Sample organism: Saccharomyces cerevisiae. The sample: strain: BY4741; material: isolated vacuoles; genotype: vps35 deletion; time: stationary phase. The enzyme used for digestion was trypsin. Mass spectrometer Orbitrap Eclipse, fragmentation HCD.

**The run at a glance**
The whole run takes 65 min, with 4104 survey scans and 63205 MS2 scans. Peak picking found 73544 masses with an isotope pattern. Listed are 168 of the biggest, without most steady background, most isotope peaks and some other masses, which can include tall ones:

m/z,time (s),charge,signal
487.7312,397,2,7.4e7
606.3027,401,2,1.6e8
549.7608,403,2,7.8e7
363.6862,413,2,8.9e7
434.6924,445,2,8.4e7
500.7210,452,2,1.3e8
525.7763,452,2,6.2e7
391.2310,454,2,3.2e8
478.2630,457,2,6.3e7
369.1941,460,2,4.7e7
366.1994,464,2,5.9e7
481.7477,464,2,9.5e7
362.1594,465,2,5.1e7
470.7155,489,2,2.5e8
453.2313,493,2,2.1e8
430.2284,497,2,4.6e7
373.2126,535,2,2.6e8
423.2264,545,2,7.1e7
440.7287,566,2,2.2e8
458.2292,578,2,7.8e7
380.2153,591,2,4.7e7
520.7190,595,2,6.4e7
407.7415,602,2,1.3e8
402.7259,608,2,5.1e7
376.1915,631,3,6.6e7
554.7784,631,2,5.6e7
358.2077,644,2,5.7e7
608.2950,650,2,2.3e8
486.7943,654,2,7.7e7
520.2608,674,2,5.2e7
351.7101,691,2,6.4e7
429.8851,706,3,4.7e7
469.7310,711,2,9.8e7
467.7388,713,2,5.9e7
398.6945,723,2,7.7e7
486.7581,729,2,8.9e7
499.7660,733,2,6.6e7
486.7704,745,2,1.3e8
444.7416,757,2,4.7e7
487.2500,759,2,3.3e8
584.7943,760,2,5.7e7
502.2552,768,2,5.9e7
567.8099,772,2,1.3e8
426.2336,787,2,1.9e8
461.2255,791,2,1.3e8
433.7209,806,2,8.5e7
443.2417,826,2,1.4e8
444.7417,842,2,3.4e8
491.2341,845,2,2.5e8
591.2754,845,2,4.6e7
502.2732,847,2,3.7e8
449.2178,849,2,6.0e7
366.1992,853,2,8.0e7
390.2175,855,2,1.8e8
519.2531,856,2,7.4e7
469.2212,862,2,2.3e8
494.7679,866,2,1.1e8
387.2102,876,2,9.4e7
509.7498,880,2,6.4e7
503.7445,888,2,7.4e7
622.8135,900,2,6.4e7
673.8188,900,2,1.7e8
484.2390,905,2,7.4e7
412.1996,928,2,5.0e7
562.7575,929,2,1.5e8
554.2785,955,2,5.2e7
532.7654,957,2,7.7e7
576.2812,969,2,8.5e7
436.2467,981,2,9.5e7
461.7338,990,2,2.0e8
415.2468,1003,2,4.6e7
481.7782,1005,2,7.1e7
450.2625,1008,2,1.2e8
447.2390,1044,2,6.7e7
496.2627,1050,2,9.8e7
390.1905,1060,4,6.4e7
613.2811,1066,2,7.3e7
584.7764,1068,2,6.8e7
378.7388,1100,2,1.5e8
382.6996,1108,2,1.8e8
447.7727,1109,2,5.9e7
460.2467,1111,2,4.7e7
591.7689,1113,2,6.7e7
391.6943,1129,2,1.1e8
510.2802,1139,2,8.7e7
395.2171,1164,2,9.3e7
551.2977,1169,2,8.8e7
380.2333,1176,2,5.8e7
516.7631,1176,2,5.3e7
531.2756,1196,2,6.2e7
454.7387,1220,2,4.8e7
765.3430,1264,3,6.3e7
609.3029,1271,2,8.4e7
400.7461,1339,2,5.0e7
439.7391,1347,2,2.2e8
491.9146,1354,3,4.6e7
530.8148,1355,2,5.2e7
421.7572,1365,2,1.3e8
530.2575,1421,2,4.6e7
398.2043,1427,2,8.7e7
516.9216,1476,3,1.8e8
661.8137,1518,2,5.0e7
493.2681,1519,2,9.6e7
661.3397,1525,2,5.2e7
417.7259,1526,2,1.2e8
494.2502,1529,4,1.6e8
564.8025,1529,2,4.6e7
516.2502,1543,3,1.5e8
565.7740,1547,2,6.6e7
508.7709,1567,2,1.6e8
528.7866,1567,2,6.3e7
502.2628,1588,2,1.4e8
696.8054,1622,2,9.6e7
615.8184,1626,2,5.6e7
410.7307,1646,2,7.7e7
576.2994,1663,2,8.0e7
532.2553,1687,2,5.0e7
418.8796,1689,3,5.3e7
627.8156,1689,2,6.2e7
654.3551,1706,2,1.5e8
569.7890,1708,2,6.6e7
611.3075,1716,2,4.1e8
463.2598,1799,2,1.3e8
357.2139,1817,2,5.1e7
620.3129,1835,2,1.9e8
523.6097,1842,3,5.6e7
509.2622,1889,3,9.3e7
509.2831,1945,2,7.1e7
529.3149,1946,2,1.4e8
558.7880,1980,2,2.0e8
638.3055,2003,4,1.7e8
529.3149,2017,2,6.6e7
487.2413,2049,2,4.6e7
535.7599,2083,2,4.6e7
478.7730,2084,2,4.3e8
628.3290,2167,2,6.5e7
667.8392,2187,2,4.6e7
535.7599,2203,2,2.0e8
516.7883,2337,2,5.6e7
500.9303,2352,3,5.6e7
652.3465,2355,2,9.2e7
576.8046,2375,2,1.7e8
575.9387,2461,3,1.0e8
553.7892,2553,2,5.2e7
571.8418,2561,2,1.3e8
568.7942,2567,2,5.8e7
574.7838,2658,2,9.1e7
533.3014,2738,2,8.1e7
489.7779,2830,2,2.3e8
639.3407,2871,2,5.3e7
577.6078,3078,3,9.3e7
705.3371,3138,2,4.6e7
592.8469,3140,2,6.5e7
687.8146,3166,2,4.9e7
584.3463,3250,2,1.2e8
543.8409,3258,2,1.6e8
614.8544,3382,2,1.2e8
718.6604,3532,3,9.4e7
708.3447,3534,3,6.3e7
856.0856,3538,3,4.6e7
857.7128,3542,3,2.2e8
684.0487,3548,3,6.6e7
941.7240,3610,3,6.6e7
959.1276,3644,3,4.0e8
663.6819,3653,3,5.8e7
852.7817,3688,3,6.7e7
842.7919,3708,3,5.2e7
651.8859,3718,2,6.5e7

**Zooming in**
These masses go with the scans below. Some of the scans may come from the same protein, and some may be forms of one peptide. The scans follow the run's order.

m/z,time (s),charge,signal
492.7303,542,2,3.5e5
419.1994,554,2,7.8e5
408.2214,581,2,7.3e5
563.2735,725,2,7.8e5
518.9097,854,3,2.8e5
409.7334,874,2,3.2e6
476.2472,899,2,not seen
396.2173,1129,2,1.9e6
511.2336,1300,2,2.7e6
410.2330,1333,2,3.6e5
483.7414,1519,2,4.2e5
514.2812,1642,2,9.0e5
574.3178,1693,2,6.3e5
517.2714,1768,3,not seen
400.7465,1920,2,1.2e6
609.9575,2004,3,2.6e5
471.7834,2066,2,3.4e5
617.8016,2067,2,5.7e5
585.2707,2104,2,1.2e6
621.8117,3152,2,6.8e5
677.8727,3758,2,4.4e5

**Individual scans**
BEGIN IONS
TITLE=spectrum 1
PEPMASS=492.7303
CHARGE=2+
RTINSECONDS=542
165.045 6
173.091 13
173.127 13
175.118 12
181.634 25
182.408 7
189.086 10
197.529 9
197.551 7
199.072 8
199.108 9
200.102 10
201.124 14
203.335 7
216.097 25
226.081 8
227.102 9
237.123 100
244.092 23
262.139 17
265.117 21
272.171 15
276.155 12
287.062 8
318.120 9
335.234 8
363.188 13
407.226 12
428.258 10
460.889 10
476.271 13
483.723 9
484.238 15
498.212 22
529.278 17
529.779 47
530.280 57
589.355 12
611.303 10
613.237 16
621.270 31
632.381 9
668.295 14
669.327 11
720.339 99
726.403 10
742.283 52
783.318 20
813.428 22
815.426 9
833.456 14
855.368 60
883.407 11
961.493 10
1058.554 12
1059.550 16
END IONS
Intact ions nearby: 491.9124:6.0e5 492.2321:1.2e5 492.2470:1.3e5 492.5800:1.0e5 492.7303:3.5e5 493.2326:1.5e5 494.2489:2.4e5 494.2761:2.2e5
Ion assignments: y2 +DK 262.139 | y3 +T 363.188 | y5 +EE 621.270 | y6 +V 720.339 | y7 +Y 883.407 | b2 +TY 265.117 | a2 237.123 | precursor-H2O^2 483.723
Possible sequences:
#1 TYVEETDK (95%)
From: Membrane-anchored lipid-binding protein LAM1 (LAM1, P38851) (or a close relative)
Likely co-fragmented peptide: KLEDYC[+57.0215]R/2 at m/z 492.23, with y1 175.118 | y3 498.212 | y4 613.237 | y5 742.283 | y6 855.368

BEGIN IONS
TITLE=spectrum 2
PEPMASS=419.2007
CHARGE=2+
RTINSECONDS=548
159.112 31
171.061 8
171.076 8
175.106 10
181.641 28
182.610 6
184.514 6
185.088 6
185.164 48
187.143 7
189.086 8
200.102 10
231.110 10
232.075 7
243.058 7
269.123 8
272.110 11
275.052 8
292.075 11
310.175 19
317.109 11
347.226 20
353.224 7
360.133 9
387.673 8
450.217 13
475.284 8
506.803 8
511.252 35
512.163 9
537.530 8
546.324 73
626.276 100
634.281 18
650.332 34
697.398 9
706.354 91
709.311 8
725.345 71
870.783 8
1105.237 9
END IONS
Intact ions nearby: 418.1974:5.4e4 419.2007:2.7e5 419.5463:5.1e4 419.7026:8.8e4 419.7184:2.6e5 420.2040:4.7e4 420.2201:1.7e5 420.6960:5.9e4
Ion assignments: y3 +SLK 347.226 | y4 +Q 475.284 | y5 +A 546.324 | y6 +C[+57.0215] 706.354 | b2 +MC[+57.0215] 292.075 | internal C[+57.0215]AQ 360.133
Possible sequences:
#1 MC[+57.0215]AQSLK (98%)
From: Nicotinate-nucleotide pyrophosphorylase [carboxylating] (BNA6, P43619)

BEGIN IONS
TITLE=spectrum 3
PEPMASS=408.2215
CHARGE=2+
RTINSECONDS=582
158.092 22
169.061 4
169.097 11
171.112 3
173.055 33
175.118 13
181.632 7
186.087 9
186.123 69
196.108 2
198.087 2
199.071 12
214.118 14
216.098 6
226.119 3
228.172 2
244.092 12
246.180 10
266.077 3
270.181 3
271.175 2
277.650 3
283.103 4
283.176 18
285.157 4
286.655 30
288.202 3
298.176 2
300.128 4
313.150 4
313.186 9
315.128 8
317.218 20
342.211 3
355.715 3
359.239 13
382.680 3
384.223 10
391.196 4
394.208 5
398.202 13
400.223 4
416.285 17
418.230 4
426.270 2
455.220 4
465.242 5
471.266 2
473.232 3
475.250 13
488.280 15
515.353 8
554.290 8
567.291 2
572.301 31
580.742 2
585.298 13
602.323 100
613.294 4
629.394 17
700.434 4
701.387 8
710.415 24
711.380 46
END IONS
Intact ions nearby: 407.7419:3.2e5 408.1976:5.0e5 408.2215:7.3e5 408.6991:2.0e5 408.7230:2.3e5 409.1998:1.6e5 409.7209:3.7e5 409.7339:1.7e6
Ion assignments: y1 +R 175.118 | y2 +L 288.202 | y3 +A 359.239 | y4 +E 488.280 | y5 +N 602.323 | y6 +V 701.387 | b2 +NV 214.118 | y1-NH3 158.092 | y2-NH3 271.175 | y3-NH3 342.211 | y5-NH3 585.298 | b2-H2O 196.108 | a2 186.123 | internal NEA 315.128
Possible sequences:
#1 NVNEALR (98%)
From: Peroxiredoxin TSA2 (TSA2, Q04120)
Likely co-fragmented peptide: NANVVAVK/2 at m/z 407.74, with b2 186.087 | y2 246.180 | b3 300.128 | y3 317.218 | y4 416.285 | y5 515.353 | y6 629.394 | y7 700.434

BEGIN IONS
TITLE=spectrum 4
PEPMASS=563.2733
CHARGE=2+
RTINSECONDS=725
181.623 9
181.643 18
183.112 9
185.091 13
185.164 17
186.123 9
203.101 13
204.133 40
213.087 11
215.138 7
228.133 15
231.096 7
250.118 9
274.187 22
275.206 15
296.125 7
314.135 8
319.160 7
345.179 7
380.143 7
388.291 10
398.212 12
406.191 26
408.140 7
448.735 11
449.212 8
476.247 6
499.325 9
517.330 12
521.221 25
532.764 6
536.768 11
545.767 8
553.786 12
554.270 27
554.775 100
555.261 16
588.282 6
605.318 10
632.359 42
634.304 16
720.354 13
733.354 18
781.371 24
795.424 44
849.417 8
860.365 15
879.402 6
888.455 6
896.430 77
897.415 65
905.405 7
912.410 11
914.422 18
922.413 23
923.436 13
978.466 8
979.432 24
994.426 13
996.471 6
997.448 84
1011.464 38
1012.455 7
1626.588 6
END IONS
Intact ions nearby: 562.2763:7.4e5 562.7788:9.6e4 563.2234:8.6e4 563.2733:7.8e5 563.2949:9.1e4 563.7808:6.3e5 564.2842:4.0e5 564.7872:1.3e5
Ion assignments: y2 +GK 204.133 | y3 +D 319.160 | y4 +S 406.191 | y5 +D 521.221 | y6 +I 634.304 | y7 +F 781.371 | y9 +TD 997.448 | b3 +KTD 345.179 | b5 +FI 605.318 | b6 +D 720.354 | b8 +SD 922.413 | b9 +G 979.432 | y2-H2O 186.123 | precursor-H2O^2 554.270
Possible sequences:
#1 KTDFIDSDGK (99%)
From: Protein MTL1 (MTL1, P53214)

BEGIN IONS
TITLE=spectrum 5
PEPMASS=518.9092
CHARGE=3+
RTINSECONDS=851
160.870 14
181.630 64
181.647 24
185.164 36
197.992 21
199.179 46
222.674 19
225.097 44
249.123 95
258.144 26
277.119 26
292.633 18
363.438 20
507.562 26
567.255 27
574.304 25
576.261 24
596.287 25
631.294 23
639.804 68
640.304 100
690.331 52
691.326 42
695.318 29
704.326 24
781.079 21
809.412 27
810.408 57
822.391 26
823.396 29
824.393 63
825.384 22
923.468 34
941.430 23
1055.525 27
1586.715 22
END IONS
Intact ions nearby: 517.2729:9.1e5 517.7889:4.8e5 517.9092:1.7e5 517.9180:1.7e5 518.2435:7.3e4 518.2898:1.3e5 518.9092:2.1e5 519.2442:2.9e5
Ion assignments: y6 690.331 | y8 +NH 941.430 | y10^2 +HL 596.287 | y11^2 +S 639.804 | y12^2 +E 704.326 | b2 +FE 277.119 | y2-H2O 258.144 | y12-H2O^2 695.318 | b10-NH3^2 567.255 | a2 249.123 | y11^2+i 640.304
Possible sequences:
#1 FESHLNHGLDEEK (90%)
From: Metal homeostatis protein BSD2 (BSD2, P38356)

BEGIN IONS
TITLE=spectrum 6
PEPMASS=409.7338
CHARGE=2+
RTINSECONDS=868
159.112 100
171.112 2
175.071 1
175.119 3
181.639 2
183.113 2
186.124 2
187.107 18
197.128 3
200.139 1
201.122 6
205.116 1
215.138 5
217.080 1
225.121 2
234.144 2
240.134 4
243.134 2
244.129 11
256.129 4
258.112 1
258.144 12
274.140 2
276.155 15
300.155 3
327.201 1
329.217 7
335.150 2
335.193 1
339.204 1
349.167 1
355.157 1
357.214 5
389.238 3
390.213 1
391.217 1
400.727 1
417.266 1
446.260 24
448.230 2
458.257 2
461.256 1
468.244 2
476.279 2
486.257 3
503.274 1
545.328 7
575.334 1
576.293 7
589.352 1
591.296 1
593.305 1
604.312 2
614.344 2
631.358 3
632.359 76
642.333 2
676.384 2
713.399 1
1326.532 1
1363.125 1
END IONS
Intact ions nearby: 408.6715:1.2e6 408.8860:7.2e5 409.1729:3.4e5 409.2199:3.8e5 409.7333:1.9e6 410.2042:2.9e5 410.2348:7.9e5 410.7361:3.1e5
Ion assignments: y2 +EK 276.155 | y3 +I 389.238 | y4 +G 446.260 | y5 +V 545.328 | y6 +S 632.359 | b2 +SV 187.107 | b3 +S 274.140 | y2-H2O 258.144 | y6-H2O 614.344 | y7-H2O^2 357.214 | b3-H2O 256.129 | a2 159.112 | precursor-H2O^2 400.727 | internal GI 171.112 | internal IE-CO 215.138 | internal IE-H2O 225.121 | internal IE 243.134 | internal SVG 244.129 | internal GIE 300.155
Possible sequences:
#1 SVSVGIEK (99%)
From: Homoserine dehydrogenase (HOM6, P31116)

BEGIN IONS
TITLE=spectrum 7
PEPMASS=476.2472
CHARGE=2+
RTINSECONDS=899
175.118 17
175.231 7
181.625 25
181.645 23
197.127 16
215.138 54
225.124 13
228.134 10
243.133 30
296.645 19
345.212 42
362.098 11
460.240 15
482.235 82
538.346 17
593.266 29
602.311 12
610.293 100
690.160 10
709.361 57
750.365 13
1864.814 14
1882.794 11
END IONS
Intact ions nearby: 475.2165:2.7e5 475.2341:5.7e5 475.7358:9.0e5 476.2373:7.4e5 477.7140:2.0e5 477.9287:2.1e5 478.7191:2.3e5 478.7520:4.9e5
Ion assignments: y1 +R 175.118 | y4 +GSY 482.235 | y5 +Q 610.293 | y6 +V 709.361 | b2 +EL 243.133 | y5-NH3 593.266 | y5-H2O^2 296.645 | b2-H2O 225.124 | a2 215.138 | internal VQ 228.134
Possible sequences:
#1 ELVQGSYR (99%)
From: Membrane-anchored lipid-binding protein LAM1 (LAM1, P38851)

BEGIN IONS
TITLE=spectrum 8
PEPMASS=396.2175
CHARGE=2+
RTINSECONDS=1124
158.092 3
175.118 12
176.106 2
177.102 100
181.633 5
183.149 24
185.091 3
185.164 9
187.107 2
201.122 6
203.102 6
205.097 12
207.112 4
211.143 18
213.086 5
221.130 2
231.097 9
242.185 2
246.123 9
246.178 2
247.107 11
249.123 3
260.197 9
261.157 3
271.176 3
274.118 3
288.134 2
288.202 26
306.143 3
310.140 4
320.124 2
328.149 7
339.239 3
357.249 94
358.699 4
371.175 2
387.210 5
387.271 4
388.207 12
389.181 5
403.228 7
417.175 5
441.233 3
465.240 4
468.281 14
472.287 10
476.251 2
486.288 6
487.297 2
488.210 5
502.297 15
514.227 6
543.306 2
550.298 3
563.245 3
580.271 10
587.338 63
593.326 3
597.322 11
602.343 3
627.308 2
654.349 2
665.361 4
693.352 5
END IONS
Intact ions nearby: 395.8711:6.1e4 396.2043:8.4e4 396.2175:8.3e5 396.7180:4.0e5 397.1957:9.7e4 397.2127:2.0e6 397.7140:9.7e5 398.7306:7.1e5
Ion assignments: y2 +IK 260.197 | y3 +P 357.249 | y4 +E 486.288 | y5 +T 587.338 | b2 +GF 205.097 | b3 +T 306.143 | y2-H2O 242.185 | y3-H2O 339.239 | y4-H2O 468.281 | y6-H2O^2 358.699 | b3-H2O 288.134 | b4-H2O 417.175 | b5-H2O 514.227 | b6-H2O 627.308 | a2 177.102 | precursor-H2O^2 387.210 | internal PI-CO 183.149 | internal TE-CO 203.102 | internal PI 211.143 | internal TE-H2O 213.086 | internal TE 231.097 | internal FT 249.123 | internal TEP-H2O 310.140 | internal TEP 328.149 | internal TEPI 441.233
Possible sequences:
#1 GFTEPIK (98%)
From: Protein kinase MCK1 (MCK1, P21965)

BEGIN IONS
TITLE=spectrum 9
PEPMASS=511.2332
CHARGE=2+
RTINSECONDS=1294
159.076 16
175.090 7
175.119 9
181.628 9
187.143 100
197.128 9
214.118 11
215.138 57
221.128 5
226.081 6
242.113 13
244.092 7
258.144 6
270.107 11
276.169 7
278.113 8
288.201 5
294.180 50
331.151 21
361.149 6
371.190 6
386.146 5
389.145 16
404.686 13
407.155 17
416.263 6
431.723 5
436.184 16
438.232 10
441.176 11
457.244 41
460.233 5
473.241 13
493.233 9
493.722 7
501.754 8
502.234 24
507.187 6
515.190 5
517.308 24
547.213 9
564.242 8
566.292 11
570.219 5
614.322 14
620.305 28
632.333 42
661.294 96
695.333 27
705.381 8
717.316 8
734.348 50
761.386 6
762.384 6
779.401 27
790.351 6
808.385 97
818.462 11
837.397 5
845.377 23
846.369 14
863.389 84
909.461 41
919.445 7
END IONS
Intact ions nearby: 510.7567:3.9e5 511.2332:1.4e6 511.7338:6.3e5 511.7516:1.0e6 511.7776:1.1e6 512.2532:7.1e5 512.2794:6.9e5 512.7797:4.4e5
Ion assignments: no assignments
Possible sequences: unassigned

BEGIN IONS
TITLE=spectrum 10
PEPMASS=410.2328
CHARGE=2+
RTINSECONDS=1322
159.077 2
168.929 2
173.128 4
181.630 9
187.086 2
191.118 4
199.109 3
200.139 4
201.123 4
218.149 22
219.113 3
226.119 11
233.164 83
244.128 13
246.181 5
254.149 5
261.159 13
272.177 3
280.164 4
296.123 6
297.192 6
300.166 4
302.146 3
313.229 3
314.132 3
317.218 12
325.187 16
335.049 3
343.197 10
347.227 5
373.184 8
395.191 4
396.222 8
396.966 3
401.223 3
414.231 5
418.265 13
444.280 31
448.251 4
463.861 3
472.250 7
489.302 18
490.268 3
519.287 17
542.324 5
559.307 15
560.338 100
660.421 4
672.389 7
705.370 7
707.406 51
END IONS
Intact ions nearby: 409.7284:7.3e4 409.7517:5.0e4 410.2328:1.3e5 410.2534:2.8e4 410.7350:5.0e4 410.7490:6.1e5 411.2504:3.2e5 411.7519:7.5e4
Ion assignments: y2 +VK 246.181 | y3 +T 347.227 | y4 +P 444.280 | y5 +D 559.307 | y6 +I 672.389 | b2 +FI 261.159 | a2 233.164 | precursor-H2O^2 401.223 | internal DPT-H2O 296.123 | internal DPT 314.132
Possible sequences:
#1 FIDPTVK (99%)
From: D-amino-acid N-acetyltransferase HPA3 (HPA3, P39979)

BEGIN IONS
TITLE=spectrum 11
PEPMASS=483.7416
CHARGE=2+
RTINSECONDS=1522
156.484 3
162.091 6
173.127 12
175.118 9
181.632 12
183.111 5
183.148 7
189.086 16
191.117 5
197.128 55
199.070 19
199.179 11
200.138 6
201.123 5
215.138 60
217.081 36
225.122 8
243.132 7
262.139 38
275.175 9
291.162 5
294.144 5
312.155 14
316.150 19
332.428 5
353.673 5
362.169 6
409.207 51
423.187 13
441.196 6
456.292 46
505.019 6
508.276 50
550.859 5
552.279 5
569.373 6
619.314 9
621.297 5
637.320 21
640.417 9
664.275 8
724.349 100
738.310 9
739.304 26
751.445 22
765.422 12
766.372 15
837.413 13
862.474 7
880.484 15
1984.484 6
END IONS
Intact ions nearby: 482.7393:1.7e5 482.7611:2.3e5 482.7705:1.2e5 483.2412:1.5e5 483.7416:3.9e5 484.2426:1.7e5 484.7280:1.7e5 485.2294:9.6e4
Ion assignments: y2 +DK 262.139 | y3 +F 409.207 | y4 +V 508.276 | y5 +E 637.320 | y6 +S 724.349 | b2 +EI 243.132 | y6-H2O^2 353.673 | b2-H2O 225.122 | b3-H2O 312.155 | b4-H2O 441.196 | a2 215.138 | internal IS-CO 173.127 | internal IS-H2O 183.111 | internal SE-CO 189.086 | internal SE-H2O 199.070 | internal IS 201.123 | internal SE 217.081 | internal SEV 316.150 | internal VFD 362.169
Possible sequences:
#1 EISEVFDK (99%)
From: 6-phosphogluconate dehydrogenase, decarboxylating 2 (GND2, P53319)

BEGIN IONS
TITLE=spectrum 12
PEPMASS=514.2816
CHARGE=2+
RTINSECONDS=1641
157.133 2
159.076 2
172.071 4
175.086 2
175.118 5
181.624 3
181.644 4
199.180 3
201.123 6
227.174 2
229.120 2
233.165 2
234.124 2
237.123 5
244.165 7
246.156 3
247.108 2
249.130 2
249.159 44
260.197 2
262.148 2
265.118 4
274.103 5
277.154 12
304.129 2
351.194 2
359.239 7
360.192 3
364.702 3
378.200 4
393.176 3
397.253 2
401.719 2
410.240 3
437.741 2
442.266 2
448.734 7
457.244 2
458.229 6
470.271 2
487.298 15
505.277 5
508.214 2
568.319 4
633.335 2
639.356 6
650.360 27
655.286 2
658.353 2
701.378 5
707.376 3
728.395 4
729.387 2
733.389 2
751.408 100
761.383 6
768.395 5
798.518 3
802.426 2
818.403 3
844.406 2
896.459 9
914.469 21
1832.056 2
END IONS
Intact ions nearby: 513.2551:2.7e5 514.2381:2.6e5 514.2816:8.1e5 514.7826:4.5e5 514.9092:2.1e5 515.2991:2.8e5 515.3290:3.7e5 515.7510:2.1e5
Ion assignments: y1 +R 175.118 | y2 +A 246.156 | y3 +I 359.239 | y4 +Q 487.298 | y5 +Y 650.360 | y6 +T 751.408 | y7 +Y 914.469 | b2 +LY 277.154 | b3 +T 378.200 | y4-NH3 470.271 | y5-NH3 633.335 | y7-H2O 896.459 | y7-H2O^2 448.734 | b3-H2O 360.192 | a2 249.159 | precursor-H2O^2 505.277 | internal YT-CO 237.123 | internal YT-H2O 247.108 | internal YT 265.118 | internal TYQ 393.176
Possible sequences:
#1 LYTYQIAR (99%)
From: Protein kinase MCK1 (MCK1, P21965)

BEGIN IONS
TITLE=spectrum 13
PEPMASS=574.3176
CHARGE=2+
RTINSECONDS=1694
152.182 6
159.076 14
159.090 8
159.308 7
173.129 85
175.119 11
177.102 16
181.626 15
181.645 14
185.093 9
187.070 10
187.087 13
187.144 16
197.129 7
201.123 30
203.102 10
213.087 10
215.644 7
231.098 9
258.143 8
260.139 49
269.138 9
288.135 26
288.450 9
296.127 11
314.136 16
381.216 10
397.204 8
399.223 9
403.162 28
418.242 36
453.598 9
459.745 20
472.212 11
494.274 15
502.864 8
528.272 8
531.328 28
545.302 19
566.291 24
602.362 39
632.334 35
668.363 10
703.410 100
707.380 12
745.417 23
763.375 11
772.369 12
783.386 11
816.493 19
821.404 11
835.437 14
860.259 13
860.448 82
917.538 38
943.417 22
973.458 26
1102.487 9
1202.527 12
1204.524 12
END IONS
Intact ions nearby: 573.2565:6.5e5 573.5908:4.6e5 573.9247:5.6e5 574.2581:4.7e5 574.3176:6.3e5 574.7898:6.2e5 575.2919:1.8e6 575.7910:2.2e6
Ion assignments: y1 +R 175.119 | y4 +GVS 418.242 | y5 +I 531.328 | y6 +A 602.362 | y7 +T 703.410 | y8 +I 816.493 | y9 +T 917.538 | b2 +ET 231.098 | b2-H2O 213.087 | b3-H2O 314.136 | b5-H2O 528.272 | a2 203.102
Possible sequences:
#1 ETTITAIGVSR (99%)
From: Transcription factor tau 91 kDa subunit (TFC6, Q06339)

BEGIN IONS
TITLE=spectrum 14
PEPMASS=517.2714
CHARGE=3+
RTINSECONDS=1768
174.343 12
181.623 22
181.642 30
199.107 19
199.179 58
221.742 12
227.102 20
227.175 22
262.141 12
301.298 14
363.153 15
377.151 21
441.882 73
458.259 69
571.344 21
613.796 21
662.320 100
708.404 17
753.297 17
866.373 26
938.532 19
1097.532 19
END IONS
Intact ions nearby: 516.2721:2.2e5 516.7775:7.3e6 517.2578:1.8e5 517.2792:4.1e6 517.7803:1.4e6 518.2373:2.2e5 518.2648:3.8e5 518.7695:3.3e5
Ion assignments: y2 +DK 262.141 | y4 +PV 458.259 | y5 +L 571.344 | y6 +H 708.404 | y10 1097.532 | y11^2 +E 613.796 | y12^2 +P 662.320 | y12^3 441.882 | b2 +IL 227.175 | a2 199.179 | internal PE-CO 199.107 | internal PE 227.102
Possible sequences:
#1 ILPEC[+57.0215]ASAHLPVDK (99%)
From: 6-phosphogluconate dehydrogenase, decarboxylating 2 (GND2, P53319)

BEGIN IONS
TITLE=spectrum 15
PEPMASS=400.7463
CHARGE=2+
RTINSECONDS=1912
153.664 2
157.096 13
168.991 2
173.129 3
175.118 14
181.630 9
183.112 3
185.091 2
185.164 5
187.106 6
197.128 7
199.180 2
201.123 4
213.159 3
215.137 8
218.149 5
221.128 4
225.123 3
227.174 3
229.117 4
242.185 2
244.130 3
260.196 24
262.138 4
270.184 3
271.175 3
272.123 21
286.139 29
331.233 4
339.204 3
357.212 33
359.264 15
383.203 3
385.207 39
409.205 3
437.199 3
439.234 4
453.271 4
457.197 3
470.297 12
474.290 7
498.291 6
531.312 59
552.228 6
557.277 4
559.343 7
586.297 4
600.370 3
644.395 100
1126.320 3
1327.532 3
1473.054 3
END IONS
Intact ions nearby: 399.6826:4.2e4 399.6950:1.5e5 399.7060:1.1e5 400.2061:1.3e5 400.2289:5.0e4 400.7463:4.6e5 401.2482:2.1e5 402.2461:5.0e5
Ion assignments: y2 +IK 260.196 | y3 +V 359.264 | y4 +D 474.290 | y5 +G 531.312 | y6 +L 644.395 | b2 +GV 157.096 | a3 242.185 | internal VL-CO 185.164 | internal VL 213.159 | internal GDV 272.123 | internal LGD 286.139 | internal VLGD 385.207
Possible sequences:
#1 GVLGDVIK (99%)
From: Homoserine dehydrogenase (HOM6, P31116)

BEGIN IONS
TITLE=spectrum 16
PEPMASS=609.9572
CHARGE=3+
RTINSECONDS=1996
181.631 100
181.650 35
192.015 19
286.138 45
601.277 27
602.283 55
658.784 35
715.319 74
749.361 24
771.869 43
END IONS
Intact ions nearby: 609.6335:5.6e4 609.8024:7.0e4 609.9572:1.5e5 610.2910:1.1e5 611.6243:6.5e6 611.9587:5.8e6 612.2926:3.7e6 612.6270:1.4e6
Ion assignments: y5 602.283 | y6 +F 749.361 | y11^2 601.277 | y12^2 +D 658.784 | y13^2 +I 715.319 | y14^2 +I 771.869 | b3 +GDI 286.138
Possible sequences:
#1 GDIIIDGGNSHFPDTNR (90%)
From: 6-phosphogluconate dehydrogenase, decarboxylating 2 (GND2, P53319)

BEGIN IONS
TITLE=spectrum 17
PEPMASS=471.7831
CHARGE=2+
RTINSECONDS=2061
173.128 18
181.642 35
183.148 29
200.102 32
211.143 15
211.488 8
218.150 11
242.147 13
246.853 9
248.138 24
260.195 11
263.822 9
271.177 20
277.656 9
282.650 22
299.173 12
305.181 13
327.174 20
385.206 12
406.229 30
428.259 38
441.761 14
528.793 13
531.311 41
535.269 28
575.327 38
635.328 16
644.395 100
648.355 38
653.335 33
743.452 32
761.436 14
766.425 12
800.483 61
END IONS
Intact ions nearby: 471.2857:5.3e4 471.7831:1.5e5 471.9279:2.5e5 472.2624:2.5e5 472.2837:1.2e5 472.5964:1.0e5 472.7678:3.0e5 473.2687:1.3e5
Compared with scan 15, the neutral mass is about 142.07 Da heavier. Recurring here: scan 15's y2, y5 and y6. Shifted by that mass: scan 15's b2 to 299.173 (b4 here).
Ion assignments: y2 +IK 260.195 | y5 +GDV 531.311 | y6 +L 644.395 | y8 +GV 800.483 | b3 +AAG 200.102 | b4 +V 299.173 | a4 271.177 | internal VLGD 385.206
Possible sequences:
#1 AAGVLGDVIK (99%)
From: Homoserine dehydrogenase (HOM6, P31116)

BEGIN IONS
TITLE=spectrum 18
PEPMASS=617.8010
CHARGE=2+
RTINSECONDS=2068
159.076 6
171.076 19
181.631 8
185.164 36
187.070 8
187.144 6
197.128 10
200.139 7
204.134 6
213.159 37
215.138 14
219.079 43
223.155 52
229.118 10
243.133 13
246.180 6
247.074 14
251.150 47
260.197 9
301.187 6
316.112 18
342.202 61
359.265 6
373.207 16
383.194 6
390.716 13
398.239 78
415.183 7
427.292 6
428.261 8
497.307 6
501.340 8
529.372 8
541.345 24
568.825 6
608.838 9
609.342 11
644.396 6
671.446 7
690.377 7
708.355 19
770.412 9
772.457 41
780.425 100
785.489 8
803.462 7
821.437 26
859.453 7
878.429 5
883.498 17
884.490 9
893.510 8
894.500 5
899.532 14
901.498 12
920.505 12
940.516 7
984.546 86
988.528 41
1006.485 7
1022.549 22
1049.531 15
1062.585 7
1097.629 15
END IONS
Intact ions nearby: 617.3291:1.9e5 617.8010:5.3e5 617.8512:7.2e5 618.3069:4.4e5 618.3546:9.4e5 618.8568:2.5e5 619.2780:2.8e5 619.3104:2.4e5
Ion assignments: y2 +VK 246.180 | y3 +I 359.265 | y5 +GI 529.372 | y6 +D 644.396 | y8 +GA 772.457 | y9 +E 901.498 | y10 +S 988.528 | b2 +DM 247.074 | a2 219.079
Possible sequences:
#1 DMSEGADGIIVK (95%)
From: Delta-aminolevulinic acid dehydratase (HEM2, P05373)

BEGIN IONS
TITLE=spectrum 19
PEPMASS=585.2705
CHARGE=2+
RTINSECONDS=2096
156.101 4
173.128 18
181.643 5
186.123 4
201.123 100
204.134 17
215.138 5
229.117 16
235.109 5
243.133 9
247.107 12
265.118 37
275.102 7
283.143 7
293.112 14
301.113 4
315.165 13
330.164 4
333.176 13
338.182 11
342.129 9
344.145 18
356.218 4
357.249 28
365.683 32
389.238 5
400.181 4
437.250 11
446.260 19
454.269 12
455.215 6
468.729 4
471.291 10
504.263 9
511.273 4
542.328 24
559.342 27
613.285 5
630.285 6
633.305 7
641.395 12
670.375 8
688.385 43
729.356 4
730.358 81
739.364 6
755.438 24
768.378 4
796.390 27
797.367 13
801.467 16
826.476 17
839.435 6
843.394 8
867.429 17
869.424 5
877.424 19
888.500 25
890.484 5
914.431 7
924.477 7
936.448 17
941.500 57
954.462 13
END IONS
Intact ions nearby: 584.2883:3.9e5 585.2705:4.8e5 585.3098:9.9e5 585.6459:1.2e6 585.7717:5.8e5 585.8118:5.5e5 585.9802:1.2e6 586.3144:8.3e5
Ion assignments: y3 +LEK 389.238 | y4 +D 504.263 | y5 +E 633.305 | y6 +P 730.358 | y6^2 365.683 | y7 +F 877.424 | b2 +EY 293.112 | b2-H2O 275.102 | a2 265.118 | internal PED 342.129 | internal PEDL 455.215
Possible sequences:
#1 EYFPEDLEK (99%)
From: Peptidyl-prolyl cis-trans isomerase CPR6 (CPR6, P53691)

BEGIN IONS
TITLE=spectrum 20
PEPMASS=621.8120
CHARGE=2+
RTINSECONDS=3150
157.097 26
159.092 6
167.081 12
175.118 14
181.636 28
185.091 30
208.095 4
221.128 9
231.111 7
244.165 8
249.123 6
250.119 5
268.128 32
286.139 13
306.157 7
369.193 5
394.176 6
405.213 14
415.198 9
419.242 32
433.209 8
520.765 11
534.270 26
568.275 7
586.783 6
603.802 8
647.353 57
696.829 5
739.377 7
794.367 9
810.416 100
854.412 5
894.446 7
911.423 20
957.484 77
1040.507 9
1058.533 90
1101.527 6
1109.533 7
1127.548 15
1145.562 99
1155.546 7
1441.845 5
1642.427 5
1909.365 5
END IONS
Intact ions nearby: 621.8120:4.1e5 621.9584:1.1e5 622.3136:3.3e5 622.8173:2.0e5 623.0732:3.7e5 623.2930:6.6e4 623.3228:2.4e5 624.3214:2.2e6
Ion assignments: y1 +R 175.118 | y2 +M 306.157 | y3 +I 419.242 | y4 +D 534.270 | y5 +L 647.353 | y6 +Y 810.416 | y7 +F 957.484 | y8 +T 1058.533 | y9 +S 1145.562 | b2 +PS 185.091 | b3 +T 286.139 | b4 +F 433.209 | y8-H2O^2 520.765 | y9-H2O 1127.548 | b2-H2O 167.081 | b3-H2O 268.128 | b4-H2O 415.198 | a2 157.097 | a4 405.213 | internal TF-CO 221.128 | internal TF-H2O 231.111 | internal TF 249.123
Possible sequences:
#1 PSTFYLDIMR (99%)
From: Delta-aminolevulinic acid dehydratase (HEM2, P05373)

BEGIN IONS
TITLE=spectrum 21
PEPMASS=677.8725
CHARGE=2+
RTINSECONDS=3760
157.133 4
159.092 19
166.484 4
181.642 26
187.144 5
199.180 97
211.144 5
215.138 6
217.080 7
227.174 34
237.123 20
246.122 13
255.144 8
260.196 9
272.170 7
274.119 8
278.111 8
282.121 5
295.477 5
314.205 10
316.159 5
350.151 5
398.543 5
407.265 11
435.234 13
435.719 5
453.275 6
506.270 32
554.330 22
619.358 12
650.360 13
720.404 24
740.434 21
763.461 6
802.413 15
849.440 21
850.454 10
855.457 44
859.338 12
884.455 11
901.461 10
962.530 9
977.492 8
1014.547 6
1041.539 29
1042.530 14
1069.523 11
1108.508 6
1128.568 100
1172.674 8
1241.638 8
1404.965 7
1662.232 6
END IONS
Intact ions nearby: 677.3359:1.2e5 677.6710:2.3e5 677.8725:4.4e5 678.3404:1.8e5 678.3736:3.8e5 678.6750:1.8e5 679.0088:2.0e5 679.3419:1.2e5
Ion assignments: y2 +IK 260.196 | y3 +F 407.265 | y4 +F 554.330 | y6 +SV 740.434 | y7 +D 855.457 | y8 +W 1041.539 | y9 +S 1128.568 | y10 +L 1241.638 | b2 +LL 227.174 | b3 +S 314.205 | a2 199.180 | internal SW-CO 246.122 | internal SW 274.119 | W immonium 159.092
Possible sequences:
#1 LLSWDSVFFIK (99%)
From: GPI mannosyltransferase 2 (GPI18, P38211)

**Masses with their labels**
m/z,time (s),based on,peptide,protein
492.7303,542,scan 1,TYVEETDK,LAM1 (or a close relative)
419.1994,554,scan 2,MC[+57.0215]AQSLK,BNA6
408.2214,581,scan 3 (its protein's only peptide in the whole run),NVNEALR,TSA2 (rests on one peptide)
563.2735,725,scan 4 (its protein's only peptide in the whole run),KTDFIDSDGK,MTL1 (rests on one peptide)
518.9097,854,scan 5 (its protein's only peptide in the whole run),FESHLNHGLDEEK,BSD2 (rests on one peptide)
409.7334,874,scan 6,SVSVGIEK,HOM6
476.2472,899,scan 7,ELVQGSYR,LAM1
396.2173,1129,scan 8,GFTEPIK,MCK1
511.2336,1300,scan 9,not assigned,-
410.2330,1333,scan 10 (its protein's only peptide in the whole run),FIDPTVK,HPA3 (rests on one peptide)
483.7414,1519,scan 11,EISEVFDK,GND2
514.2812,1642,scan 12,LYTYQIAR,MCK1
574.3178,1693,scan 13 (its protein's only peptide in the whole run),ETTITAIGVSR,TFC6 (rests on one peptide)
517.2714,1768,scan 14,ILPEC[+57.0215]ASAHLPVDK,GND2
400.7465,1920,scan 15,GVLGDVIK,HOM6
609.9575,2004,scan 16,GDIIIDGGNSHFPDTNR,GND2
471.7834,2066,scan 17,AAGVLGDVIK,HOM6
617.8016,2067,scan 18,DMSEGADGIIVK,HEM2
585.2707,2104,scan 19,EYFPEDLEK,CPR6
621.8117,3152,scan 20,PSTFYLDIMR,HEM2
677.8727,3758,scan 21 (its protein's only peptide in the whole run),LLSWDSVFFIK,GPI18 (rests on one peptide)

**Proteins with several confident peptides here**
- Scans 1 and 7: 2 peptides of Membrane-anchored lipid-binding protein LAM1 (LAM1, P38851). These scans cover residues 352-359 and 1175-1182 of its 1228 residues. 1 of the peptides could also come from a close relative.
- Scans 6, 15 and 17: 3 peptides of Homoserine dehydrogenase (HOM6, P31116). These scans cover residues 297-304 and 345-354 of its 359 residues.
- Scans 8 and 12: 2 peptides of Protein kinase MCK1 (MCK1, P21965). These scans cover residues 143-150 and 340-346 of its 375 residues.
- Scans 11, 14 and 16: 3 peptides of 6-phosphogluconate dehydrogenase, decarboxylating 2 (GND2, P53319). These scans cover residues 97-113, 216-223 and 459-472 of its 492 residues.
- Scans 18 and 20: 2 peptides of Delta-aminolevulinic acid dehydratase (HEM2, P05373). These scans cover residues 252-273 of its 342 residues.